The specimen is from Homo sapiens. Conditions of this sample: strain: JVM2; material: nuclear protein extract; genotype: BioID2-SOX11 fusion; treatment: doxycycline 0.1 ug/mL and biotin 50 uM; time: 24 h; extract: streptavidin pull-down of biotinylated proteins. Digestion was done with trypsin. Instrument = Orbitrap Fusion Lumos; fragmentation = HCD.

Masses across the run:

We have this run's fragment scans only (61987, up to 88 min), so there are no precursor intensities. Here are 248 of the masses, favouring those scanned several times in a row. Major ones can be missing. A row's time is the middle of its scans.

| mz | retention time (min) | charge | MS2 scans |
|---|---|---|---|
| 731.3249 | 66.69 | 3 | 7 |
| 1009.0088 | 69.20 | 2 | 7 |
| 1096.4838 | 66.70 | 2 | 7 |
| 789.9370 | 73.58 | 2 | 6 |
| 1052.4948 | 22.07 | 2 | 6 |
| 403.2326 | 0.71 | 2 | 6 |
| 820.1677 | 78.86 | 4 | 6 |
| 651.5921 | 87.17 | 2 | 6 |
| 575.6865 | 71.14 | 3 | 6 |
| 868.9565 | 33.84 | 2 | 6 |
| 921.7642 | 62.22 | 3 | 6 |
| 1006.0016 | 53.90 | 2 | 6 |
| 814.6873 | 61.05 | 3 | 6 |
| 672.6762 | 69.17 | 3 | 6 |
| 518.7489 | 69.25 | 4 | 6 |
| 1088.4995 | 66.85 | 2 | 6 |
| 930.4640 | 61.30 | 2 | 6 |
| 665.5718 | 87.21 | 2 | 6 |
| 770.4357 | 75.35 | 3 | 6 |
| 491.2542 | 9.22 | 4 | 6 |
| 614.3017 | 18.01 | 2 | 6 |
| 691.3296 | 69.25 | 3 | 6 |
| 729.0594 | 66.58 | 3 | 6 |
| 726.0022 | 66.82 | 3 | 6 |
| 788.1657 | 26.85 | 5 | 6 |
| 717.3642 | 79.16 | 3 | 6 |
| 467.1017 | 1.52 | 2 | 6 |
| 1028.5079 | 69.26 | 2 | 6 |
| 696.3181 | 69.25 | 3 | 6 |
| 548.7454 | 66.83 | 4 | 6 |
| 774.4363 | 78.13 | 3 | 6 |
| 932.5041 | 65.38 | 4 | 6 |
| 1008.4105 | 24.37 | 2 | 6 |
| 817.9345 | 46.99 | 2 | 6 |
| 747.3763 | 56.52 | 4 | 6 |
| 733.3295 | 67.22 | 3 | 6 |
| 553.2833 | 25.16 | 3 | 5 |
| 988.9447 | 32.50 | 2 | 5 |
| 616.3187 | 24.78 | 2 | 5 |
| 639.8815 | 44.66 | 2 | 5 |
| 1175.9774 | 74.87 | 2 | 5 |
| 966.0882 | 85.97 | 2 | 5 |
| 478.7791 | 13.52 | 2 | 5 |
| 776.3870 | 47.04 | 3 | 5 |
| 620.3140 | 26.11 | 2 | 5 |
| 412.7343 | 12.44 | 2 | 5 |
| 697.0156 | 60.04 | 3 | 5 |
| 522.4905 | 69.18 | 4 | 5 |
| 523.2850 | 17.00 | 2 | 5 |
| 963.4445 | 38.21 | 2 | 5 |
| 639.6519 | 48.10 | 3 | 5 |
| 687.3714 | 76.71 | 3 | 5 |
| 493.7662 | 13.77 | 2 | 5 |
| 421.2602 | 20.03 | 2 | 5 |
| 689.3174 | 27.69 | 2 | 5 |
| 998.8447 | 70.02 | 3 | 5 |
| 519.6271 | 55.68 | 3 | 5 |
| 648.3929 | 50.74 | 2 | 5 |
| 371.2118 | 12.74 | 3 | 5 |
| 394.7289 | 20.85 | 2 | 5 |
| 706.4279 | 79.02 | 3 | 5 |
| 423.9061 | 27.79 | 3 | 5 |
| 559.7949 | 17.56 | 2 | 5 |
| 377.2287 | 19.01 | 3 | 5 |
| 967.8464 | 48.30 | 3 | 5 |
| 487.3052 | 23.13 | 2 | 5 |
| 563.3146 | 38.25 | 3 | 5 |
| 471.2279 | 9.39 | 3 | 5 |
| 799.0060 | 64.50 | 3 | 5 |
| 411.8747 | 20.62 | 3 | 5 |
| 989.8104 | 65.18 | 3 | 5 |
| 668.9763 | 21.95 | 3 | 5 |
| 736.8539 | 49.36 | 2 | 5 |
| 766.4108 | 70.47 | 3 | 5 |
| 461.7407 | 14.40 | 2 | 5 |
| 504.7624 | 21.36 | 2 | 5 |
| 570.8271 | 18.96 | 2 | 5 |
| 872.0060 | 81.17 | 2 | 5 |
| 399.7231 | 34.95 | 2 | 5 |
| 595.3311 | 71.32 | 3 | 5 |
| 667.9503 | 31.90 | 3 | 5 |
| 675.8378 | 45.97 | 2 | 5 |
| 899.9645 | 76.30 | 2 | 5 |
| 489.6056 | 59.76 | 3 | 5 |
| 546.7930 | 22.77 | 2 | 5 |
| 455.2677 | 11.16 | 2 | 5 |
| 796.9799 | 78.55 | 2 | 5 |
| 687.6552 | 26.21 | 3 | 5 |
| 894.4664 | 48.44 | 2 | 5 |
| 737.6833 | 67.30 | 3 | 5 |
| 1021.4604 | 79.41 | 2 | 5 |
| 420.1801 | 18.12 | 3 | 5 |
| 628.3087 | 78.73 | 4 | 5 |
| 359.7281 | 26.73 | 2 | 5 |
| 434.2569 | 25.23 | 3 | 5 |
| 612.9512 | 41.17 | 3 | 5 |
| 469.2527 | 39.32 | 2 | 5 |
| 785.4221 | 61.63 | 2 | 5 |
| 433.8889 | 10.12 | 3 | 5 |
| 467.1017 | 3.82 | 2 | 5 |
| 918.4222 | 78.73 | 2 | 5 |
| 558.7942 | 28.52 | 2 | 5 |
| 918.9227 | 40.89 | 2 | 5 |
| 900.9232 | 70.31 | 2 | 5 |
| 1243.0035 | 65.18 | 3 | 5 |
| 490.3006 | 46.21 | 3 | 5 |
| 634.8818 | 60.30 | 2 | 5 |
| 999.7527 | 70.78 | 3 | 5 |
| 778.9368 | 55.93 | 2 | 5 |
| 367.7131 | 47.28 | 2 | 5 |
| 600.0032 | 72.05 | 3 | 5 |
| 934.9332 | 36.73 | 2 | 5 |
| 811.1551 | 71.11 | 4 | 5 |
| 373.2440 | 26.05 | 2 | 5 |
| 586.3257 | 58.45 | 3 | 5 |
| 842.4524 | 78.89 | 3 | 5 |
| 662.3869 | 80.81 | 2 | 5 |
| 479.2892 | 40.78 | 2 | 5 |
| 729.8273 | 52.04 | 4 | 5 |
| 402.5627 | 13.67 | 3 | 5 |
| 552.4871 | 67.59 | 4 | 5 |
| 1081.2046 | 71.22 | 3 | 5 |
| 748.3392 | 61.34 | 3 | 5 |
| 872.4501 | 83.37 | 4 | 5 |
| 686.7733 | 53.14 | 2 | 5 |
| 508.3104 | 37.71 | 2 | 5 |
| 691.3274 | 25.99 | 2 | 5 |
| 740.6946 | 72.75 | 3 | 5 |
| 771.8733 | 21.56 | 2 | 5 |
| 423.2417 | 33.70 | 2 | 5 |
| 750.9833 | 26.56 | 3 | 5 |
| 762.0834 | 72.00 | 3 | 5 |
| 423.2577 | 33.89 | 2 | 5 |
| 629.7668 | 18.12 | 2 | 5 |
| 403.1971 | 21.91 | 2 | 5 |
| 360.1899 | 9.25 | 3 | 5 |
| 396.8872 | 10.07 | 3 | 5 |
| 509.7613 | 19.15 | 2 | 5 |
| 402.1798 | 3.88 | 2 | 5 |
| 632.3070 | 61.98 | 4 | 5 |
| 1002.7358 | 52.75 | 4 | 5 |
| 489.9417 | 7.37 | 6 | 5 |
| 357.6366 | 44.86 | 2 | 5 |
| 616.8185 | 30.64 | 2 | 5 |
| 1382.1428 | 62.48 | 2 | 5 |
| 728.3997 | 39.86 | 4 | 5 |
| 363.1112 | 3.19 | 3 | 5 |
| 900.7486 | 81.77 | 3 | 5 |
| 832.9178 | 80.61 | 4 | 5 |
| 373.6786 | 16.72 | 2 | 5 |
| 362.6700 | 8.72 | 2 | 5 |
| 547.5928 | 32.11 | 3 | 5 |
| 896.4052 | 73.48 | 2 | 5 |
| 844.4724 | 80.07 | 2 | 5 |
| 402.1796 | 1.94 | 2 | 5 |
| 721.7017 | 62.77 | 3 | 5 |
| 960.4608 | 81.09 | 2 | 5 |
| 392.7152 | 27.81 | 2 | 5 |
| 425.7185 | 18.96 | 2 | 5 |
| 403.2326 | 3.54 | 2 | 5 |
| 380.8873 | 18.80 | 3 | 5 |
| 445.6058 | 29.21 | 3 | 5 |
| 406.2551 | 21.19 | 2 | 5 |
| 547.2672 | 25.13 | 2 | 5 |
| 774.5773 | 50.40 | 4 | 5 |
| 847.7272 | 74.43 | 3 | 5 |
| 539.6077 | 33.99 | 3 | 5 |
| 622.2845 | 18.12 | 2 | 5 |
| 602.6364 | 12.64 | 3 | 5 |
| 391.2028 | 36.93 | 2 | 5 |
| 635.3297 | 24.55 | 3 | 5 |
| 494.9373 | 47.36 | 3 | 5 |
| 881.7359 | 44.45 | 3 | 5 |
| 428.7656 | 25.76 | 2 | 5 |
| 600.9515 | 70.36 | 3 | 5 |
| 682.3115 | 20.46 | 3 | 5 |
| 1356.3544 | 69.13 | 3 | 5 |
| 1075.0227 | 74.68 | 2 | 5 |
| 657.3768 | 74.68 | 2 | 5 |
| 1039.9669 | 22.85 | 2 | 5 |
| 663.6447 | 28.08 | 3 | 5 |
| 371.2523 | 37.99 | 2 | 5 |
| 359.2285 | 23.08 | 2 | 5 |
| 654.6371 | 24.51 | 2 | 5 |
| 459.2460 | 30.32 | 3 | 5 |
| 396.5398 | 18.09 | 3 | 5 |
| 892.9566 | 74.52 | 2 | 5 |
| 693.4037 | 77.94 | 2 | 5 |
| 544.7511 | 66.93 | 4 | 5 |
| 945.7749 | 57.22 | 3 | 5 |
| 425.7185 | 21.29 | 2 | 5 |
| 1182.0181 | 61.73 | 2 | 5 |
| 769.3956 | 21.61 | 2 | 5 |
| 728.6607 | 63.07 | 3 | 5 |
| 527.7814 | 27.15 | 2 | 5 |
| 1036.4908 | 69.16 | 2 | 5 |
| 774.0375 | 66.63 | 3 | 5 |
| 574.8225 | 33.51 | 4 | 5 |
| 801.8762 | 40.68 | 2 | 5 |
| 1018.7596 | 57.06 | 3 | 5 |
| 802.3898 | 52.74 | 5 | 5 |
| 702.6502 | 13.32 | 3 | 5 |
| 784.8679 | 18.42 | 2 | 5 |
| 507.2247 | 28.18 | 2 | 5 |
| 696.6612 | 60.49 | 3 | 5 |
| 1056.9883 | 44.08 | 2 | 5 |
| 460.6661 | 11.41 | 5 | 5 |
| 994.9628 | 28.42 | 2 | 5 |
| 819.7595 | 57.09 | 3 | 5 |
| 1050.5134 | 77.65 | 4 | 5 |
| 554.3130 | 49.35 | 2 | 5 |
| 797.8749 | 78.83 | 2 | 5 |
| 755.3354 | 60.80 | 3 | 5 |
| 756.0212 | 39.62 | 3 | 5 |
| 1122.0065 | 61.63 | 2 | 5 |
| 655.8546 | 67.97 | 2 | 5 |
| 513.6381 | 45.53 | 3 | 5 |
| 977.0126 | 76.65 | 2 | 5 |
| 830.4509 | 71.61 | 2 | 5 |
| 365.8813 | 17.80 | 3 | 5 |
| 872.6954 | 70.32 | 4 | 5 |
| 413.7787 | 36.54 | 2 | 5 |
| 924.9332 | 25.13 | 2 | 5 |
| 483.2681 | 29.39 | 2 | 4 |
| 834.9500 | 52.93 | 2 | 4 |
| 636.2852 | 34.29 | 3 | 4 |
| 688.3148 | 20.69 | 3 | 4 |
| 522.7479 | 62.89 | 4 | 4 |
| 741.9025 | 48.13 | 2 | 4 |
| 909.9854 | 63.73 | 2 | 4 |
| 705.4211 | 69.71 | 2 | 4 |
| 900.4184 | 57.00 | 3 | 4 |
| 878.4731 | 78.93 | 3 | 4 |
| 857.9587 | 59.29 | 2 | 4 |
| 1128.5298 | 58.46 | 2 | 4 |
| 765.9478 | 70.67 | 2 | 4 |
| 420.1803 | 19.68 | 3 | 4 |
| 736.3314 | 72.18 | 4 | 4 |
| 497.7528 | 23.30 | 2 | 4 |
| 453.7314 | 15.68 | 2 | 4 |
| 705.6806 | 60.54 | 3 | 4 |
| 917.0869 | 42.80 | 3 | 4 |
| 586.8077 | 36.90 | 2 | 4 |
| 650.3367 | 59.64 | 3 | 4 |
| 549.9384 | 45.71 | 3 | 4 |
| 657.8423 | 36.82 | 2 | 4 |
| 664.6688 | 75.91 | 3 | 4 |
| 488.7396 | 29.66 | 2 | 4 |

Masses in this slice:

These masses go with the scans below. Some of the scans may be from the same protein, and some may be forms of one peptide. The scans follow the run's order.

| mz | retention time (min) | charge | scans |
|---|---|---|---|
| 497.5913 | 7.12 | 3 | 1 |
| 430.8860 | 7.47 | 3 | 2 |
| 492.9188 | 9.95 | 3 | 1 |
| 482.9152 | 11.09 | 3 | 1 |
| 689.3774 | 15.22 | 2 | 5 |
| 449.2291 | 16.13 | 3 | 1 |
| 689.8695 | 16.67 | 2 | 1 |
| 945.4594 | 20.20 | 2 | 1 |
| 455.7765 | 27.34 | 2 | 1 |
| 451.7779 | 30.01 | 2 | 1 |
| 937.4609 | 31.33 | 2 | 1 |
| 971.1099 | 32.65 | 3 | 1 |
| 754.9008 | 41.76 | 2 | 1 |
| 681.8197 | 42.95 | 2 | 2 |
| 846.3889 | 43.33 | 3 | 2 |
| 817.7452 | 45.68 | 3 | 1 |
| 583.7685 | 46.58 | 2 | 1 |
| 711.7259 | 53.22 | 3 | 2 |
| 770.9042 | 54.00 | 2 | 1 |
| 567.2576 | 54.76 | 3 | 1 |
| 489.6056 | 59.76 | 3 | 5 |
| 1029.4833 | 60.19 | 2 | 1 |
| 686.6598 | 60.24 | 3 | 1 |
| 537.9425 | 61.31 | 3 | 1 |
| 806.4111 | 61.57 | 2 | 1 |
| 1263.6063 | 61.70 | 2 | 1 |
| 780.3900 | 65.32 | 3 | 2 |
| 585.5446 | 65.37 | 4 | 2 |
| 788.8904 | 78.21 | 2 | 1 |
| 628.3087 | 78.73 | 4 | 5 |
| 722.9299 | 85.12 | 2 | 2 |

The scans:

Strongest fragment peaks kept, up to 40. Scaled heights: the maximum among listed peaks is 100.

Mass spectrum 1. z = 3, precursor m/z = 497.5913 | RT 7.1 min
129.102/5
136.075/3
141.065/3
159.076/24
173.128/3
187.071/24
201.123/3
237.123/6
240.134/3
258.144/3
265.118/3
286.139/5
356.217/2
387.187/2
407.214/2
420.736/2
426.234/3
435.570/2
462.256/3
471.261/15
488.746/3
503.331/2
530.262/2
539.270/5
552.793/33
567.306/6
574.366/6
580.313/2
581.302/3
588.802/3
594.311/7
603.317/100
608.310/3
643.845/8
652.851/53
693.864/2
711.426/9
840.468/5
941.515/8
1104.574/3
Peaks accounted for: 503.331 (y3); 574.366 (y4); 711.426 (y5); 356.217 (y5^2+); 840.468 (y6); 420.736 (y6^2+); 941.515 (y7); 471.261 (y7^2+); 1104.574 (y8); 552.793 (y8^2+); 603.317 (y9^2+); 652.851 (y10^2+); 435.570 (y10^3+); 187.071 (b2); 286.139 (b3); 387.187 (b4); 129.102 (y1-18); 462.256 (y7-18^2+); 594.311 (y9-18^2+); 643.845 (y10-18^2+); 159.076 (a2); 258.144 (a3); 173.128 (int(VT-28)); 201.123 (int(VT)); 237.123 (int(TY-28)); 265.118 (int(TY)); 136.075 (Imm-Y)
Peptide: DAVTYTEHAK(lac)RK
Assignment confidence: 0.70

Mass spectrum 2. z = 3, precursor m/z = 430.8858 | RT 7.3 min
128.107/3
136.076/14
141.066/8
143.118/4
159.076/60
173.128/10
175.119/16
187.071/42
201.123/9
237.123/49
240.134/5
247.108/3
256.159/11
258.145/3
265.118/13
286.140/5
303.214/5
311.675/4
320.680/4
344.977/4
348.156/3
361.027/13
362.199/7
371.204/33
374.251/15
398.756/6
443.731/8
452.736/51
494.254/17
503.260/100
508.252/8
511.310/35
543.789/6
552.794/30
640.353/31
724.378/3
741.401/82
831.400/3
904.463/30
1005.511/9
Peaks accounted for: 175.119 (y1); 303.214 (y2); 374.251 (y3); 511.310 (y4); 256.159 (y4^2+); 640.353 (y5); 320.680 (y5^2+); 741.401 (y6); 371.204 (y6^2+); 904.463 (y7); 452.736 (y7^2+); 1005.511 (y8); 503.260 (y8^2+); 552.794 (y9^2+); 187.071 (b2); 286.140 (b3); 311.675 (y5-18^2+); 724.378 (y6-17); 362.199 (y6-18^2+); 443.731 (y7-18^2+); 494.254 (y8-18^2+); 543.789 (y9-18^2+); 159.076 (a2); 258.145 (a3); 173.128 (int(VT-28)); 201.123 (int(VT)); 237.123 (int(TY-28)); 247.108 (int(TY-18)); 265.118 (int(TY)); 136.076 (Imm-Y)
Peptide: DAVTYTEHAKR
Assignment confidence: 0.99

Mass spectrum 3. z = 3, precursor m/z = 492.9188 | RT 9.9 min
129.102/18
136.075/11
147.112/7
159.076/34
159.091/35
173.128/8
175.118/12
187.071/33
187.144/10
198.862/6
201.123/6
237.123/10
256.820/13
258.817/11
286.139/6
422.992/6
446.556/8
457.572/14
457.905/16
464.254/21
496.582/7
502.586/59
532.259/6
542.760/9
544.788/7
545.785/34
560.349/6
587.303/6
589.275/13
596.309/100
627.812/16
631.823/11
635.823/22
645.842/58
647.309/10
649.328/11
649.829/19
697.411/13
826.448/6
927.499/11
Relative to scan 2, this peptide measures about 186.10 Da heavier. Shared peaks include that scan's b2 and b3. Moved by the same mass, divided by the ion's charge: that scan's y3 to 560.349 (y4 here), y4 to 697.411 (y5 here), y5 to 826.448 (y6 here), y6 to 927.499 (y7 here), y6^2+ to 464.254 (y7^2+ here).
Peaks accounted for: 147.112 (y1); 560.349 (y4); 697.411 (y5); 826.448 (y6); 927.499 (y7); 464.254 (y7^2+); 545.785 (y8^2+); 596.309 (y9^2+); 645.842 (y10^2+); 187.071 (b2); 286.139 (b3); 129.102 (y1-18); 587.303 (y9-18^2+); 159.076 (a2); 173.128 (int(VT-28)); 201.123 (int(VT)); 136.075 (Imm-Y)
Peptide: DAVTYTEHAK(cm)RK
Assignment confidence: 0.70

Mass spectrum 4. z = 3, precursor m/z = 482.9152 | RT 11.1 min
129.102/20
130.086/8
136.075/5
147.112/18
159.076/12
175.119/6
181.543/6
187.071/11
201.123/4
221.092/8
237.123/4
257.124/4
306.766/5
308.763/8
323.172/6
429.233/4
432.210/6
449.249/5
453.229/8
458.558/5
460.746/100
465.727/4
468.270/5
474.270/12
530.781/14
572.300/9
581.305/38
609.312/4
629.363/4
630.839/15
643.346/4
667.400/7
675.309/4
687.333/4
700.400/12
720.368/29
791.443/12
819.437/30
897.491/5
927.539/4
Compared with scan 2, the neutral mass is about 156.09 Da heavier. Shared peaks include that scan's b2. Moved by the same mass, divided by the ion's charge: that scan's y4 to 667.400 (y5 here), y6 to 897.491 (y7 here), y6^2+ to 449.249 (y7^2+ here), y7^2+ to 530.781 (y8^2+ here), y8^2+ to 581.305 (y9^2+ here).
Peaks accounted for: 147.112 (y1); 667.400 (y5); 897.491 (y7); 449.249 (y7^2+); 530.781 (y8^2+); 581.305 (y9^2+); 630.839 (y10^2+); 187.071 (b2); 129.102 (y1-18); 130.086 (y1-17); 572.300 (y9-18^2+); 159.076 (a2); 136.075 (Imm-Y)
Peptide: DAVTYTEHAK(fo)RK
Assignment confidence: 0.80

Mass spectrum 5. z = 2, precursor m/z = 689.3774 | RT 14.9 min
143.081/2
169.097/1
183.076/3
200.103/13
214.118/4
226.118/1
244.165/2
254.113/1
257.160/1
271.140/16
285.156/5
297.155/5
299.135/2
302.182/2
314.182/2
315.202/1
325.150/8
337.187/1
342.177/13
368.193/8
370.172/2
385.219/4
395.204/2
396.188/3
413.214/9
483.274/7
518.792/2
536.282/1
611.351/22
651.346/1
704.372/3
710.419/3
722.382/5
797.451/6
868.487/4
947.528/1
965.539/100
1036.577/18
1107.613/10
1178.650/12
Peaks accounted for: 244.165 (y2); 315.202 (y3); 611.351 (y6); 710.419 (y7); 797.451 (y8); 868.487 (y9); 965.539 (y10); 483.274 (y10^2+); 1036.577 (y11); 518.792 (y11^2+); 1107.613 (y12); 1178.650 (y13); 200.103 (b2); 271.140 (b3); 342.177 (b4); 413.214 (b5); 947.528 (y10-18); 183.076 (b2-17); 254.113 (b3-17); 325.150 (b4-17); 395.204 (b5-18); 396.188 (b5-17); 314.182 (a4); 385.219 (a5); 143.081 (int(AA)); 169.097 (int(AP)); 214.118 (int(AAA)); 297.155 (int(PAQ)); 368.193 (int(PAQA))
Peptide: AQAAAPASVPAQAPK
Assignment confidence: 0.99

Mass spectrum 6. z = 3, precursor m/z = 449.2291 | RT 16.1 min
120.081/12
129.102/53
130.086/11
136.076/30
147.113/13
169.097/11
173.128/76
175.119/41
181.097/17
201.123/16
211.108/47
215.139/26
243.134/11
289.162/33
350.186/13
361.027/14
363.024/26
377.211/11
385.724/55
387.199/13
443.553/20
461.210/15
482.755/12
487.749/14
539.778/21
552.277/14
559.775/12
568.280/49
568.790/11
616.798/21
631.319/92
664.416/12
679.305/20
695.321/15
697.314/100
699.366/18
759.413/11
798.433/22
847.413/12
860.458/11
Peaks accounted for: 175.119 (y1); 387.199 (y3); 631.319 (y5); 759.413 (y6); 860.458 (y7); 552.277 (y9^2+); 616.798 (y10^2+); 243.134 (b2); 215.139 (a2); 443.553 (precursor-17^3+); 120.081 (Imm-F)
Peptide: LEDQTKPFPDR
Assignment confidence: 0.99

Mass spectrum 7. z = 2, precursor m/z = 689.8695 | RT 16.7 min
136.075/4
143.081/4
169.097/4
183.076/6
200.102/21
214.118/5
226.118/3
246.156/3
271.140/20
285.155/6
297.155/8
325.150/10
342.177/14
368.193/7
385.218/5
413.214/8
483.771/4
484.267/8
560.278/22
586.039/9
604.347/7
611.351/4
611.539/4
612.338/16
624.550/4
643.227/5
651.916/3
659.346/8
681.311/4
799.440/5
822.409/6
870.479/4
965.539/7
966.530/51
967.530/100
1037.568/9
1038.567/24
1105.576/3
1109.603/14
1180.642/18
Against scan 5, this peptide measures about 0.98 Da heavier. Shared peaks include that scan's b2, b3, b4 and b5. Shifted by that mass, divided by the ion's charge: scan 5's y6 to 612.338, y10 to 966.530, y10^2+ to 483.771, y11 to 1037.568.
Peaks accounted for: 612.338 (y6); 966.530 (y10); 483.771 (y10^2+); 1037.568 (y11); 200.102 (b2); 271.140 (b3); 342.177 (b4); 413.214 (b5); 183.076 (b2-17); 325.150 (b4-17); 385.218 (a5); 214.118 (int(AAA))
Peptide: AQAAAPASVPAQ(deam)APK
Assignment confidence: 0.65

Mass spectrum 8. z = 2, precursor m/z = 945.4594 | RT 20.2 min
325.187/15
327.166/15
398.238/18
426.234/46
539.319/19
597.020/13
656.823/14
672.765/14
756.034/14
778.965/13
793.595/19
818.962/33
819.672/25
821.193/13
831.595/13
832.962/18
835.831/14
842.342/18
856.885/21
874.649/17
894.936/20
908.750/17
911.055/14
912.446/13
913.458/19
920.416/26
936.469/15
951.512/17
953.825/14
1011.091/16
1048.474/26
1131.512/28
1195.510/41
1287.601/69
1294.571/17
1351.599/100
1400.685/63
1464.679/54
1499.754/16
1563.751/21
Peaks accounted for: 920.416 (y9); 1048.474 (y10); 1195.510 (y11); 1294.571 (y12); 1351.599 (y13); 1464.679 (y14); 1563.751 (y15); 894.936 (y17^2+); 327.166 (b3); 426.234 (b4); 539.319 (b5); 1131.512 (y11-64); 1287.601 (y13-64); 1400.685 (y14-64); 1499.754 (y15-64); 398.238 (a4); 913.458 (precursor-64^2+); 325.187 (int(PQV))
Peptide: TPQVIGVM(ox)QSQNSSAGNR
Assignment confidence: 0.90

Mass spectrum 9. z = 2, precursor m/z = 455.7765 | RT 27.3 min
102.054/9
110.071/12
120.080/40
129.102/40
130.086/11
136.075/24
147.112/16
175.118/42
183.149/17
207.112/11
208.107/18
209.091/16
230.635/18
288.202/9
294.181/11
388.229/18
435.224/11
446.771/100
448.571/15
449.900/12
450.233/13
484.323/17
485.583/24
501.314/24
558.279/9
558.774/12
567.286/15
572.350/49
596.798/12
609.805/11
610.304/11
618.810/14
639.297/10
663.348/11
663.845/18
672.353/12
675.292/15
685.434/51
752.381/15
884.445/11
Peaks accounted for: 175.118 (y1); 388.229 (y3); 501.314 (y4); 572.350 (y5); 685.434 (y6); 208.107 (b2-18); 209.091 (b2-17); 446.771 (precursor-18^2+)
Peptide: QPIALNVR
Assignment confidence: 0.99

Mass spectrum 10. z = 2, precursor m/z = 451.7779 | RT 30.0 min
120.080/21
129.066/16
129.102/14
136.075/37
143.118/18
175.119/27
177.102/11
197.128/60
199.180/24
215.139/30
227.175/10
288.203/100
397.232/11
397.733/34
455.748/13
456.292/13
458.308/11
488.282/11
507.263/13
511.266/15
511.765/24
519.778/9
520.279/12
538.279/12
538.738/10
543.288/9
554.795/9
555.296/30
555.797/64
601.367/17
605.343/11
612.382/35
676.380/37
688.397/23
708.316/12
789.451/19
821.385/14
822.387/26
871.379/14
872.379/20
Peaks accounted for: 175.119 (y1); 288.203 (y2); 458.308 (y4); 605.343 (y5); 676.380 (y6); 227.175 (b2); 612.382 (y6-64); 199.180 (a2)
Peptide: LLAM(ox)AVIR
Assignment confidence: 0.99

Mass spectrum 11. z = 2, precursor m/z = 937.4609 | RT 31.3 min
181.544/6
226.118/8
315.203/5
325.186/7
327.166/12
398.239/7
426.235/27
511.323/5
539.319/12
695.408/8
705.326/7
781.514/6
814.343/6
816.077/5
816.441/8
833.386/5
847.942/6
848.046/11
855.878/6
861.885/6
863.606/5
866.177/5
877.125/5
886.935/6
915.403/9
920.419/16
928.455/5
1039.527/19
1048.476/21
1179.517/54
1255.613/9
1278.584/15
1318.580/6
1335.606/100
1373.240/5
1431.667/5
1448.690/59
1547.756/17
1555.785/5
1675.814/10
Relative to scan 8, the neutral mass is about 16.00 Da lighter. The peaks in common include that scan's b3, b4, b5, y9 and y10. Shifted by that mass: scan 8's y11 to 1179.517, y12 to 1278.584, y13 to 1335.606, y14 to 1448.690, y15 to 1547.756.
Peaks accounted for: 705.326 (y7); 833.386 (y8); 920.419 (y9); 1048.476 (y10); 1179.517 (y11); 1278.584 (y12); 1335.606 (y13); 1448.690 (y14); 1547.756 (y15); 1675.814 (y16); 886.935 (y17^2+); 327.166 (b3); 426.235 (b4); 539.319 (b5); 695.408 (b7); 1318.580 (y13-17); 1431.667 (y14-17); 398.239 (a4); 511.323 (a5); 928.455 (precursor-18^2+); 226.118 (int(PQ)); 325.186 (int(PQV))
Peptide: TPQVIGVMQSQNSSAGNR
Assignment confidence: 0.99

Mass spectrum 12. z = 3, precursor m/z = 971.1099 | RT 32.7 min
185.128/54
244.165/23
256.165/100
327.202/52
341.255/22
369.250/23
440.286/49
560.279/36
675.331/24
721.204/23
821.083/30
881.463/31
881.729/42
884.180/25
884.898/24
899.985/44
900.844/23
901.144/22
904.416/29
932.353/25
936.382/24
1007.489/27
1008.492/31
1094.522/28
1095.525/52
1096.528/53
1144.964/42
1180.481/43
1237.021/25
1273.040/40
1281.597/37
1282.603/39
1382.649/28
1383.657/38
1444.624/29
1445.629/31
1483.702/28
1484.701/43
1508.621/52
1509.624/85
Peaks accounted for: 244.165 (y2); 1508.621 (y12); 185.128 (b2); 256.165 (b3); 369.250 (b4); 440.286 (b5); 1444.624 (y12-64); 341.255 (a4); 327.202 (int(AALA)); 1445.629 (y12-64 13C); 1509.624 (y12 13C)
Peptide: LAALALASSENSSSTPEEC(cam)EEM(ox)SEKPK
Assignment confidence: 0.60

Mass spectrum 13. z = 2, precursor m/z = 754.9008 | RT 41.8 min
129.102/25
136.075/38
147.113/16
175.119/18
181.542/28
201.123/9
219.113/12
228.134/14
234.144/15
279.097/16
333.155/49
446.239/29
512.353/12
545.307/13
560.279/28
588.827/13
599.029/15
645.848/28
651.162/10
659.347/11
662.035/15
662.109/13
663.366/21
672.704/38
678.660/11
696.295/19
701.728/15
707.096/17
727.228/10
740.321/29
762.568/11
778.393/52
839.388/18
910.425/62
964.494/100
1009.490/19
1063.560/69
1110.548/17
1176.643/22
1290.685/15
Peaks accounted for: 147.113 (y1); 234.144 (y2); 663.366 (y7); 778.393 (y8); 964.494 (y9); 1063.560 (y10); 1176.643 (y11); 588.827 (y11^2+); 1290.685 (y12); 645.848 (y12^2+); 219.113 (b2); 333.155 (b3); 446.239 (b4); 545.307 (b5); 129.102 (y1-18); 201.123 (int(LS)); 228.134 (int(NL))
Peptide: AFNLVK(cm)DSATGLSK
Assignment confidence: 0.75

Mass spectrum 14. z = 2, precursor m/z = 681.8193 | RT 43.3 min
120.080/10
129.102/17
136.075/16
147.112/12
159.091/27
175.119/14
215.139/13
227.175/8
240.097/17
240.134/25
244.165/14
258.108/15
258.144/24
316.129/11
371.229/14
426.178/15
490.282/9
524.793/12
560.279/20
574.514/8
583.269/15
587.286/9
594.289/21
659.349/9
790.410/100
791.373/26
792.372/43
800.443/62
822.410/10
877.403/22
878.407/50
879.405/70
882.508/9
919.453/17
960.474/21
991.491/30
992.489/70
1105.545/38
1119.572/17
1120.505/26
Peaks accounted for: 147.112 (y1); 594.289 (y5); 790.410 (y7); 919.453 (y8); 258.108 (b2); 129.102 (y1-18); 240.097 (b2-18); 426.178 (b3-18); 587.286 (int(PVFQN(deam))); 120.080 (Imm-F); 159.091 (Imm-W)
Peptide: EQWEPVFQN(deam)GK
Assignment confidence: 0.85
Competing matches: EQWEPVFQ(deam)NGK, 0.15

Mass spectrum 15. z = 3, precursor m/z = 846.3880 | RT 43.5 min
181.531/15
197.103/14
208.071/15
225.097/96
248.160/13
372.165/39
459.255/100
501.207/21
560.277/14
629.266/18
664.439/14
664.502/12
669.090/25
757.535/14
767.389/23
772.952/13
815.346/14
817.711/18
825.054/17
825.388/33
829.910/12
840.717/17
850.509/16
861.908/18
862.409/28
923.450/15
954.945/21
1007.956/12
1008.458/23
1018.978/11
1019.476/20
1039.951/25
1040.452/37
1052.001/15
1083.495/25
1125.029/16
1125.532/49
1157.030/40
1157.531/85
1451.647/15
Peaks accounted for: 248.160 (y2); 459.255 (y4); 1451.647 (y12); 861.908 (y15^2+); 954.945 (y16^2+); 1018.978 (y17^2+); 1083.495 (y18^2+); 1157.030 (y19^2+); 225.097 (b2); 372.165 (b3); 501.207 (b4); 629.266 (b5); 815.346 (b6); 1039.951 (b17^2+); 829.910 (y15-64^2+); 1125.029 (y19-64^2+); 197.103 (a2); 825.054 (precursor-64^3+); 840.717 (precursor-17^3+); 825.388 (precursor-64^3+ 13C); 862.409 (y15^2+ 13C); 1019.476 (y17^2+ 13C); 1040.452 (b17^2+ 13C); 1157.531 (y19^2+ 13C)
Peptide: SHFEQWGTLTDC(cam)VVM(ox)RDPNTK
Assignment confidence: 0.90

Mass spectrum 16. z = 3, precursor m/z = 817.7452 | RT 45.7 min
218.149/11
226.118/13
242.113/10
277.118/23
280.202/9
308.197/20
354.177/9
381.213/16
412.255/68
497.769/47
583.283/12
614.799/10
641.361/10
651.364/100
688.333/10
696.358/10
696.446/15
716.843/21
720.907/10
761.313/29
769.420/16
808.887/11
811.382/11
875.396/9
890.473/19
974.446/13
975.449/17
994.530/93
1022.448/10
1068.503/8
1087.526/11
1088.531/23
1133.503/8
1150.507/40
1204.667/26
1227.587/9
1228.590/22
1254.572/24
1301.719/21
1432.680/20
Peaks accounted for: 218.149 (y2); 412.255 (y4); 641.361 (y6); 769.420 (y7); 994.530 (y9); 497.769 (y9^2+); 1204.667 (y11); 1301.719 (y12); 651.364 (y12^2+); 277.118 (b2); 1022.448 (b9); 1150.507 (b10); 875.396 (b8-18); 226.118 (int(QP)); 308.197 (int(PPL)); 354.177 (int(PQQ)); 583.283 (int(PQQTQ))
Peptide: FELPM(ox)GTTEQPPLPQQTQPPAK
Assignment confidence: 0.90

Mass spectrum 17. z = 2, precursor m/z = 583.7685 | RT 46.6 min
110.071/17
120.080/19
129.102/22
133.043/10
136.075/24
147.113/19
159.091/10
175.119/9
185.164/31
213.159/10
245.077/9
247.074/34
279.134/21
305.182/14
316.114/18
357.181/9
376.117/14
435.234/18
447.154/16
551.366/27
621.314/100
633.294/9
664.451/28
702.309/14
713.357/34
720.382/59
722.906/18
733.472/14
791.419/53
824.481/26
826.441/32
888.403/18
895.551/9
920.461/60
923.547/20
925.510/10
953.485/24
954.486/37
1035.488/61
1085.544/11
Peaks accounted for: 279.134 (y2); 435.234 (y3); 621.314 (y4); 720.382 (y5); 791.419 (y6); 920.461 (y7); 1035.488 (y8); 247.074 (b2); 376.117 (b3); 447.154 (b4); 888.403 (b7); 245.077 (int(DE)); 316.114 (int(DEA)); 136.075 (Imm-Y); 159.091 (Imm-W)
Peptide: MDEAVWRPY
Assignment confidence: 0.99

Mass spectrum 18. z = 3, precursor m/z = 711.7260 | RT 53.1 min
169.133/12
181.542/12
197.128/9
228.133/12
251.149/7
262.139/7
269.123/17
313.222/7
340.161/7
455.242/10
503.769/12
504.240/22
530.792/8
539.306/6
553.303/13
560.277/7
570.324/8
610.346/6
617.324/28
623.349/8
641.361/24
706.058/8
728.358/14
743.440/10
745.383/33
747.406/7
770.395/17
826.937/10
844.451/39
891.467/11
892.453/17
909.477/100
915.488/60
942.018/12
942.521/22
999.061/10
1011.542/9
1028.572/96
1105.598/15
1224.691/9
Peaks accounted for: 262.139 (y2); 504.240 (y4); 617.324 (y5); 745.383 (y6); 844.451 (y7); 915.488 (y8); 1028.572 (y9); 1224.691 (y11); 228.133 (b3); 570.324 (b6); 641.361 (b7); 909.477 (b10); 1105.598 (b12); 728.358 (y6-17); 1011.542 (y9-17); 553.303 (b6-17); 623.349 (b7-18); 891.467 (b10-18); 892.453 (b10-17); 169.133 (int(PV-28)); 197.128 (int(PV)); 269.123 (int(PGN)); 340.161 (int(APGN))
Peptide: LGGLTQAPGNPVLAVQINQDK
Assignment confidence: 0.99

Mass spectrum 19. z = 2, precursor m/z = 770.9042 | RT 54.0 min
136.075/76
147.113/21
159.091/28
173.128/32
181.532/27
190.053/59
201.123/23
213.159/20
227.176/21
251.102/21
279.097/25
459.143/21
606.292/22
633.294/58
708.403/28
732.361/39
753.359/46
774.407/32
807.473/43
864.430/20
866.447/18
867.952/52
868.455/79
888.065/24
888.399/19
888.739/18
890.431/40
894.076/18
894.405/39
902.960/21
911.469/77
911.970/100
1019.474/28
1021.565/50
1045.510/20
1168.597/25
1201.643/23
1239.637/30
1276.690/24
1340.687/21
Peaks accounted for: 708.403 (y5); 807.473 (y6); 1021.565 (y8); 1168.597 (y9); 1239.637 (y10); 1340.687 (y11); 201.123 (b2); 1276.690 (y11-64); 173.128 (a2); 136.075 (Imm-Y)
Peptide: TVTAM(ox)DVVYALK(cm)R
Assignment confidence: 0.70

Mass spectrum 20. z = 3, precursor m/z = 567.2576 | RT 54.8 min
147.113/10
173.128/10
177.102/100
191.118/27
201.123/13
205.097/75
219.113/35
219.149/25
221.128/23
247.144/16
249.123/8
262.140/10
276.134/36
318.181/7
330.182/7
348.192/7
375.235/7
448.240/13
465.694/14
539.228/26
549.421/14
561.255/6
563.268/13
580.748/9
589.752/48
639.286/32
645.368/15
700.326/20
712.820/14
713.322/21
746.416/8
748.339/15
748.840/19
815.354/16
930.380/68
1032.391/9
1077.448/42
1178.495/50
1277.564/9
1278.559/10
Peaks accounted for: 147.113 (y1); 262.140 (y2); 448.240 (y4); 563.268 (y5); 700.326 (y6); 815.354 (y7); 930.380 (y8); 465.694 (y8^2+); 1077.448 (y9); 539.228 (y9^2+); 1178.495 (y10); 589.752 (y10^2+); 1277.564 (y11); 639.286 (y11^2+); 712.820 (y12^2+); 748.339 (y13^2+); 205.097 (b2); 276.134 (b3); 580.748 (y10-18^2+); 177.102 (a2); 561.255 (precursor-18^3+); 173.128 (int(VT-28)); 191.118 (int(FA-28)); 201.123 (int(VT)); 219.113 (int(FA)); 219.149 (int(FV-28)); 221.128 (int(TF-28)); 247.144 (int(FV)); 249.123 (int(TF)); 318.181 (int(AFV)); 330.182 (int(FVT-18)); 348.192 (int(FVT)); 713.322 (y12^2+ 13C); 748.840 (y13^2+ 13C); 1278.559 (y11 13C)
Peptide: GFAFVTFDDHDSVDK
Assignment confidence: 0.99

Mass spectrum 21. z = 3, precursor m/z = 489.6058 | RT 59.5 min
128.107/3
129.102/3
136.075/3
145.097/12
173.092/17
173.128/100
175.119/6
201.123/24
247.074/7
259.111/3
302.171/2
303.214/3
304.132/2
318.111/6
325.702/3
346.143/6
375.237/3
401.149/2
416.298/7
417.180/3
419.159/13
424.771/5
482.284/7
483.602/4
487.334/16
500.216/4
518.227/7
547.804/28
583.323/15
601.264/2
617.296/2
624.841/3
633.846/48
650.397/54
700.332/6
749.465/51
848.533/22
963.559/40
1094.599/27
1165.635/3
Peaks accounted for: 175.119 (y1); 303.214 (y2); 416.298 (y3); 487.334 (y4); 650.397 (y5); 325.702 (y5^2+); 749.465 (y6); 375.237 (y6^2+); 848.533 (y7); 424.771 (y7^2+); 963.559 (y8); 482.284 (y8^2+); 1094.599 (y9); 547.804 (y9^2+); 1165.635 (y10); 583.323 (y10^2+); 633.846 (y11^2+); 201.123 (b2); 302.171 (b3); 624.841 (y11-18^2+); 601.264 (b6-18); 700.332 (b7-18); 173.128 (a2); 483.602 (precursor-18^3+); 145.097 (int(TA-28)); 173.092 (int(TA)); 247.074 (int(MD)); 304.132 (int(TAM)); 318.111 (int(AMD)); 346.143 (int(MDV)); 417.180 (int(AMDV)); 419.159 (int(TAMD)); 136.075 (Imm-Y)
Peptide: TVTAMDVVYALKR
Assignment confidence: 0.99

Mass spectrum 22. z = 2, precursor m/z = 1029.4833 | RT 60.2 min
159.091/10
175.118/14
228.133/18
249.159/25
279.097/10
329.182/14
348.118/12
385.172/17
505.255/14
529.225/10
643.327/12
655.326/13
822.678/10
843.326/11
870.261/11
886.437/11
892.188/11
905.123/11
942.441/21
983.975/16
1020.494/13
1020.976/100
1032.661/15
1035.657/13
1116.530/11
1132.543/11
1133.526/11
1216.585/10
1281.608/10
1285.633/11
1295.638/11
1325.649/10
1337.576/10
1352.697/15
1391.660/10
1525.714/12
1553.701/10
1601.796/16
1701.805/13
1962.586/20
Peaks accounted for: 175.118 (y1); 505.255 (y4); 1116.530 (y9); 1391.660 (y11); 1701.805 (y13); 942.441 (b7); 1553.701 (b12); 1525.714 (a12); 1020.494 (precursor-18^2+); 1020.976 (precursor-17^2+); 159.091 (Imm-W)
Peptide: RAEFYFQPWAQEAVC(cam)R
Assignment confidence: 0.90

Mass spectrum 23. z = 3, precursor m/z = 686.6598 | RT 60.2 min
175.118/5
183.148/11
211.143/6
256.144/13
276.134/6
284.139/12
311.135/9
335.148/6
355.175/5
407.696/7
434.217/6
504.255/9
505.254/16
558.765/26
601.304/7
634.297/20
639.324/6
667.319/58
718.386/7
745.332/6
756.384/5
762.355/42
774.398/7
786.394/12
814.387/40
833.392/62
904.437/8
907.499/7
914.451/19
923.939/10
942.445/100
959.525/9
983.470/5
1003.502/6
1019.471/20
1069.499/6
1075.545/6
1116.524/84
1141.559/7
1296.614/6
The same neutral mass as scan 22, in a different charge state and at about the same time. Recurring here: scan 22's b7, y1, y4 and y9.
Peaks accounted for: 175.118 (y1); 335.148 (y2); 434.217 (y3); 505.254 (y4); 634.297 (y5); 762.355 (y6); 833.392 (y7); 1019.471 (y8); 1116.524 (y9); 558.765 (y9^2+); 504.255 (b4); 667.319 (b5); 814.387 (b6); 407.696 (b6^2+); 942.445 (b7); 1296.614 (b10); 745.332 (y6-17); 639.324 (a5); 786.394 (a6); 914.451 (a7); 256.144 (int(PW-28)); 276.134 (int(FQ)); 284.139 (int(PW)); 355.175 (int(PWA))
Peptide: RAEFYFQPWAQEAVC(cam)R
Assignment confidence: 0.99

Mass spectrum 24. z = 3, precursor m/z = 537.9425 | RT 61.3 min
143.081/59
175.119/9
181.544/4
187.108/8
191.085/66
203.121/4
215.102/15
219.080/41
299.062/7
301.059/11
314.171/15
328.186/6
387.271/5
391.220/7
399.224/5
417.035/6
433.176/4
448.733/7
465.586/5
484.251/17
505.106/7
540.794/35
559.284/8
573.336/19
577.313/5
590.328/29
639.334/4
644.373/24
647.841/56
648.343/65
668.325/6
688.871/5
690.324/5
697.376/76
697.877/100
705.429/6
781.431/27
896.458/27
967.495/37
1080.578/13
Peaks accounted for: 175.119 (y1); 387.271 (y3); 573.336 (y5); 644.373 (y6); 781.431 (y7); 391.220 (y7^2+); 896.458 (y8); 448.733 (y8^2+); 967.495 (y9); 484.251 (y9^2+); 1080.578 (y10); 540.794 (y10^2+); 590.328 (y11^2+); 647.841 (y12^2+); 697.376 (y13^2+); 219.080 (b2); 433.176 (b4); 639.334 (y12-17^2+); 191.085 (a2); 187.108 (int(VD-28)); 215.102 (int(VD)); 314.171 (int(VDV)); 328.186 (int(DVL)); 399.224 (int(DVLA)); 648.343 (y12^2+ 13C); 697.877 (y13^2+ 13C)
Peptide: SMVDVLADHAGELVR
Assignment confidence: 0.99

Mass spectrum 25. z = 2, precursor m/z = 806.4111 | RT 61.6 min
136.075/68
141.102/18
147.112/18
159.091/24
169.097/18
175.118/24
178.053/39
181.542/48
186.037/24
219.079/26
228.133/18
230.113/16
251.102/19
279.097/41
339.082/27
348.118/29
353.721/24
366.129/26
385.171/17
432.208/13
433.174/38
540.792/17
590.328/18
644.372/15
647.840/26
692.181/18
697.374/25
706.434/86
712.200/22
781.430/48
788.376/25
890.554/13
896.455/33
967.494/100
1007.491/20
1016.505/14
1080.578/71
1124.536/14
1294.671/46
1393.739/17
Same neutral mass as scan 24, in a different charge state and at about the same time. The peaks in common include that scan's y7, y8, y9, y10, y10^2+, y11^2+, y12^2+ and y13^2+.
Peaks accounted for: 175.118 (y1); 644.372 (y6); 781.430 (y7); 896.455 (y8); 967.494 (y9); 1080.578 (y10); 540.792 (y10^2+); 590.328 (y11^2+); 1294.671 (y12); 647.840 (y12^2+); 1393.739 (y13); 697.374 (y13^2+); 219.079 (b2); 433.174 (b4)
Peptide: SMVDVLADHAGELVR
Assignment confidence: 0.99

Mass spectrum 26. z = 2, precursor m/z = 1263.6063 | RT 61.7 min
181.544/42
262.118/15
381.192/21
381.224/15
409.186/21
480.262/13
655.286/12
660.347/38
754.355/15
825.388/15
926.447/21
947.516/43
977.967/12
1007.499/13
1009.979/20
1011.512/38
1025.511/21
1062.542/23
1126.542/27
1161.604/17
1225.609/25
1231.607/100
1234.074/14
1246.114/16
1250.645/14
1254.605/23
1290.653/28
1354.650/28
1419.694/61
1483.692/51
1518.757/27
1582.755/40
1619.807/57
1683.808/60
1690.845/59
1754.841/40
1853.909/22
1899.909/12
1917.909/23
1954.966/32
Peaks accounted for: 381.224 (y3); 1011.512 (y9); 1126.542 (y10); 1225.609 (y11); 1354.650 (y12); 1483.692 (y13); 1582.755 (y14); 1683.808 (y15); 1754.841 (y16); 1917.909 (y17); 1009.979 (y18^2+); 262.118 (b3); 409.186 (b4); 947.516 (y9-64); 1062.542 (y10-64); 1161.604 (y11-64); 1290.653 (y12-64); 1419.694 (y13-64); 1518.757 (y14-64); 1619.807 (y15-64); 1690.845 (y16-64); 1853.909 (y17-64); 1899.909 (y17-18); 1954.966 (y18-64); 754.355 (b7-18); 825.388 (b8-18); 926.447 (b9-18); 1025.511 (b10-18); 381.192 (a4); 1231.607 (precursor-64^2+); 1254.605 (precursor-18^2+)
Peptide: GFGFVTYATVEEVDAAM(ox)NARPHK
Assignment confidence: 0.99

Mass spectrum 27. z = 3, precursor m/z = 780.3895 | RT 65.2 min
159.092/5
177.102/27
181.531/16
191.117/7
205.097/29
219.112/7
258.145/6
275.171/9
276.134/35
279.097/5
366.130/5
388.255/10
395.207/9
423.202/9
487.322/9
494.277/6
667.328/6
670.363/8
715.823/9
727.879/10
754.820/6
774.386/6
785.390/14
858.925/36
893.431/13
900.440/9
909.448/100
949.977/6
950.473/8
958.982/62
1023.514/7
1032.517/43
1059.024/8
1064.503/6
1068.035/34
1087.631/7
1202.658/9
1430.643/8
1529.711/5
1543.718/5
Compared with scan 20, the neutral mass is about 639.40 Da heavier. The peaks in common include that scan's b2 and b3. Shifted by that mass, divided by the ion's charge: scan 20's y4 to 1087.631 (y9 here), y5 to 1202.658 (y10 here), y8^2+ to 785.390 (y13^2+ here), y9^2+ to 858.925 (y14^2+ here), y10^2+ to 909.448 (y15^2+ here).
Peaks accounted for: 275.171 (y2); 388.255 (y3); 487.322 (y4); 1087.631 (y9); 1202.658 (y10); 670.363 (y11^2+); 727.879 (y12^2+); 785.390 (y13^2+); 858.925 (y14^2+); 909.448 (y15^2+); 958.982 (y16^2+); 1032.517 (y17^2+); 1068.035 (y18^2+); 205.097 (b2); 276.134 (b3); 423.202 (b4); 258.145 (y2-17); 900.440 (y15-18^2+); 949.977 (y16-18^2+); 950.473 (y16-17^2+); 1023.514 (y17-18^2+); 1059.024 (y18-18^2+); 177.102 (a2); 395.207 (a4); 774.386 (precursor-18^3+); 191.117 (int(FA-28)); 219.112 (int(FA))
Peptide: GFAFVTFDDHDSVDK(cm)IVIQK
Assignment confidence: 0.70

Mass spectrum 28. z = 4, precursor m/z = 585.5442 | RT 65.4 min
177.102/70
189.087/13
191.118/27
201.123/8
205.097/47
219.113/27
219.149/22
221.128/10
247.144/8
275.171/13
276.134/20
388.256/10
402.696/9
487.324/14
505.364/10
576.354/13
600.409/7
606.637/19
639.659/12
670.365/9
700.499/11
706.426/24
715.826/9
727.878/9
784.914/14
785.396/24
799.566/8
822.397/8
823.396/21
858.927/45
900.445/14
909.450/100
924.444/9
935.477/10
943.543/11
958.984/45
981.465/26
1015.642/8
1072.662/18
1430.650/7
Compared with scan 20, the neutral mass is about 639.40 Da heavier. Recurring here: that scan's b2 and b3. Shifted by that mass, divided by the ion's charge: that scan's y8^2+ to 785.396 (y13^2+ here), y9^2+ to 858.927 (y14^2+ here), y10^2+ to 909.450 (y15^2+ here), y11^2+ to 958.984 (y16^2+ here).
Peaks accounted for: 275.171 (y2); 388.256 (y3); 487.324 (y4); 600.409 (y5); 670.365 (y11^2+); 727.878 (y12^2+); 785.396 (y13^2+); 858.927 (y14^2+); 909.450 (y15^2+); 606.637 (y15^3+); 958.984 (y16^2+); 639.659 (y16^3+); 205.097 (b2); 276.134 (b3); 900.445 (y15-18^2+); 177.102 (a2); 191.118 (int(FA-28)); 201.123 (int(VT)); 219.113 (int(FA)); 219.149 (int(FV-28)); 247.144 (int(FV))
Peptide: GFAFVTFDDHDSVDK(cm)IVIQK
Assignment confidence: 0.70

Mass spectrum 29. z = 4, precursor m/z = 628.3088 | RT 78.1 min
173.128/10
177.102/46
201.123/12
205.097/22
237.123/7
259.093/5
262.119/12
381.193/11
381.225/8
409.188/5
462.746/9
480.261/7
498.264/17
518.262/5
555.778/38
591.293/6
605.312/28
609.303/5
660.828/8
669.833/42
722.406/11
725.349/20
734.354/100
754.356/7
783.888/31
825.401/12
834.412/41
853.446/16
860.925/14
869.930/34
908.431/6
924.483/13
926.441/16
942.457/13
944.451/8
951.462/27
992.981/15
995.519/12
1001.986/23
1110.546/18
Against scan 26, the neutral mass is about 15.99 Da lighter. The peaks in common include that scan's b3, b4 and y3. Moved by the same mass, divided by the ion's charge: that scan's y9 to 995.519, y10 to 1110.546, y18^2+ to 1001.986.
Peaks accounted for: 381.225 (y3); 722.406 (y6); 853.446 (y7); 924.483 (y8); 462.746 (y8^2+); 995.519 (y9); 498.264 (y9^2+); 1110.546 (y10); 555.778 (y10^2+); 605.312 (y11^2+); 669.833 (y12^2+); 734.354 (y13^2+); 783.888 (y14^2+); 834.412 (y15^2+); 869.930 (y16^2+); 951.462 (y17^2+); 1001.986 (y18^2+); 205.097 (b2); 262.119 (b3); 409.188 (b4); 609.303 (b6); 944.451 (b9); 660.828 (y12-18^2+); 725.349 (y13-18^2+); 860.925 (y16-18^2+); 942.457 (y17-18^2+); 992.981 (y18-18^2+); 591.293 (b6-18); 754.356 (b7-18); 825.401 (b8-18); 926.441 (b9-18); 177.102 (a2); 381.193 (a4); 173.128 (int(VT-28)); 201.123 (int(VT)); 259.093 (int(EE))
Peptide: GFGFVTYATVEEVDAAMNARPHK
Assignment confidence: 0.99

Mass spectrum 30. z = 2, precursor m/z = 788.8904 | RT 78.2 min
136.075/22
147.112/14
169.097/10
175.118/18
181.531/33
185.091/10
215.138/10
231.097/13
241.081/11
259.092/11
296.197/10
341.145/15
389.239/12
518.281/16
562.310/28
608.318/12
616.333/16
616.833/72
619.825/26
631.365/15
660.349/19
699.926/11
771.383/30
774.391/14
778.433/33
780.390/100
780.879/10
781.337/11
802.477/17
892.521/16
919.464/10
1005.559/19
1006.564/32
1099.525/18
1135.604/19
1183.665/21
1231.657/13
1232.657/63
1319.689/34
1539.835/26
Peaks accounted for: 147.112 (y1); 389.239 (y3); 518.281 (y4); 631.365 (y5); 778.433 (y6); 1005.559 (y8); 1231.657 (y10); 616.333 (y10^2+); 259.092 (b2); 241.081 (b2-18); 781.337 (b7-18); 231.097 (a2); 341.145 (int(PEN))
Peptide: EESPENLFLELEK
Assignment confidence: 0.99

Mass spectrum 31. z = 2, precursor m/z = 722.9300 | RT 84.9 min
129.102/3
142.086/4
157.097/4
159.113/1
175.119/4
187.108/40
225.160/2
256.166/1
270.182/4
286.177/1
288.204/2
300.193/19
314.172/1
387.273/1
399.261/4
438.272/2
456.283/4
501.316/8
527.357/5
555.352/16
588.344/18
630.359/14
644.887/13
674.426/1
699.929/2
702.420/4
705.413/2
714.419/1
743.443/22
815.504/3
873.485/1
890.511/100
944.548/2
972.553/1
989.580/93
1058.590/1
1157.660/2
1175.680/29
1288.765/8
Peaks accounted for: 175.119 (y1); 288.204 (y2); 387.273 (y3); 501.316 (y4); 630.359 (y5); 743.443 (y6); 890.511 (y7); 989.580 (y8); 1175.680 (y9); 588.344 (y9^2+); 1288.765 (y10); 644.887 (y10^2+); 157.097 (b2); 270.182 (b3); 456.283 (b4); 555.352 (b5); 702.420 (b6); 815.504 (b7); 944.548 (b8); 1058.590 (b9); 1157.660 (b10); 873.485 (y7-17); 972.553 (y8-17); 438.272 (b4-18); 129.102 (a2); 527.357 (a5); 674.426 (a6); 714.419 (precursor-17^2+); 286.177 (int(K(cm)V)); 300.193 (int(LK(cm))); 399.261 (int(VLK(cm)))
Peptide: GVLK(cm)VFLENVIR
Assignment confidence: 0.75

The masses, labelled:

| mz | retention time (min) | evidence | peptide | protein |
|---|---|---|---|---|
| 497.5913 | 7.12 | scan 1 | DAVTYTEHAK(lac)RK (uncertain) | H4C1, if the peptide is right |
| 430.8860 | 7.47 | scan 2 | DAVTYTEHAKR | H4C1 |
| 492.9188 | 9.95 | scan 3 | DAVTYTEHAK(cm)RK (uncertain) | H4C1, if the peptide is right |
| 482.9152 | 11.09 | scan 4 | DAVTYTEHAK(fo)RK (uncertain) | H4C1, if the peptide is right |
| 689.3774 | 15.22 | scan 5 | AQAAAPASVPAQAPK | RPL29 |
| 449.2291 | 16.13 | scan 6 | LEDQTKPFPDR | RUNX3 |
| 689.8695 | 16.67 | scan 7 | AQAAAPASVPAQ(deam)APK (uncertain) | RPL29, if the peptide is right |
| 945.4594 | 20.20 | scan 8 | TPQVIGVM(ox)QSQNSSAGNR | CPSF4 |
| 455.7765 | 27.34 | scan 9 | QPIALNVR | VIRMA |
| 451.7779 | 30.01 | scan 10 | LLAM(ox)AVIR | THAP11 |
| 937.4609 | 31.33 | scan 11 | TPQVIGVMQSQNSSAGNR | CPSF4 |
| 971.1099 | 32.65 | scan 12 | LAALALASSENSSSTPEEC(cam)EEM(ox)SEKPK (uncertain) | NOP56, if the peptide is right |
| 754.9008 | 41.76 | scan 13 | AFNLVK(cm)DSATGLSK (uncertain) | U2AF2, if the peptide is right |
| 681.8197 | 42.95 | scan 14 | EQWEPVFQN(deam)GK (site uncertain) | FRG1 |
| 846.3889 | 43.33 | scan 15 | SHFEQWGTLTDC(cam)VVM(ox)RDPNTK | HNRNPA1 (or a close relative) |
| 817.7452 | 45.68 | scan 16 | FELPM(ox)GTTEQPPLPQQTQPPAK | CPSF4 |
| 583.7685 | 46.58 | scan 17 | MDEAVWRPY | RUNX3 |
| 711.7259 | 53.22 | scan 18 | LGGLTQAPGNPVLAVQINQDK | U2AF2 |
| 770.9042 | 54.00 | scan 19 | TVTAM(ox)DVVYALK(cm)R (uncertain) | H4C1, if the peptide is right |
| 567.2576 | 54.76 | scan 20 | GFAFVTFDDHDSVDK | HNRNPA1 (or a close relative) |
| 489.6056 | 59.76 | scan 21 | TVTAMDVVYALKR | H4C1 |
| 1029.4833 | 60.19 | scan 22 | RAEFYFQPWAQEAVC(cam)R | SMARCD1 |
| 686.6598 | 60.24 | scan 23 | RAEFYFQPWAQEAVC(cam)R | SMARCD1 |
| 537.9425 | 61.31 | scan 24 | SMVDVLADHAGELVR | RUNX3 |
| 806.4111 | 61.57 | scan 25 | SMVDVLADHAGELVR | RUNX3 |
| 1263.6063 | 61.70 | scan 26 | GFGFVTYATVEEVDAAM(ox)NARPHK | HNRNPA1 (or a close relative) |
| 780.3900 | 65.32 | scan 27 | GFAFVTFDDHDSVDK(cm)IVIQK (uncertain) | HNRNPA1 (or a close relative), if the peptide is right |
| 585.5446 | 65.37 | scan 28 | GFAFVTFDDHDSVDK(cm)IVIQK (uncertain) | HNRNPA1 (or a close relative), if the peptide is right |
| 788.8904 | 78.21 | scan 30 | EESPENLFLELEK | VIRMA |
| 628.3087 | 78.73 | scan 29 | GFGFVTYATVEEVDAAMNARPHK | HNRNPA1 (or a close relative) |
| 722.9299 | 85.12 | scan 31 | GVLK(cm)VFLENVIR (uncertain) | H4C1, if the peptide is right |

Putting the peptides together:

- Scans 2 and 21: 2 peptides of Histone H4 (H4C1, P62805). These scans cover residues 69-79 and 81-93 of its 103 residues. Scans 1, 3, 4, 19 and 31 may belong here too.
- Scans 6, 17, 24 and 25: 3 peptides of Runt-related transcription factor 3 (RUNX3, Q13761). These scans cover residues 54-68, 187-197 and 407-415 of its 415 residues.
- Scans 8, 11 and 16: 2 peptides of Cleavage and polyadenylation specificity factor subunit 4 (CPSF4, O95639). These scans cover residues 169-190 and 218-235 of its 269 residues.
- Scans 9 and 30: 2 peptides of Protein virilizer homolog (VIRMA, Q69YN4). These scans cover residues 447-454 and 1446-1458 of its 1812 residues.
- Scans 15, 20, 26 and 29: 3 peptides of Heterogeneous nuclear ribonucleoprotein A1 (HNRNPA1, P09651). These scans cover residues 32-52, 56-78 and 147-161 of its 372 residues. Each could also come from a close relative. Scans 27 and 28 may belong here too.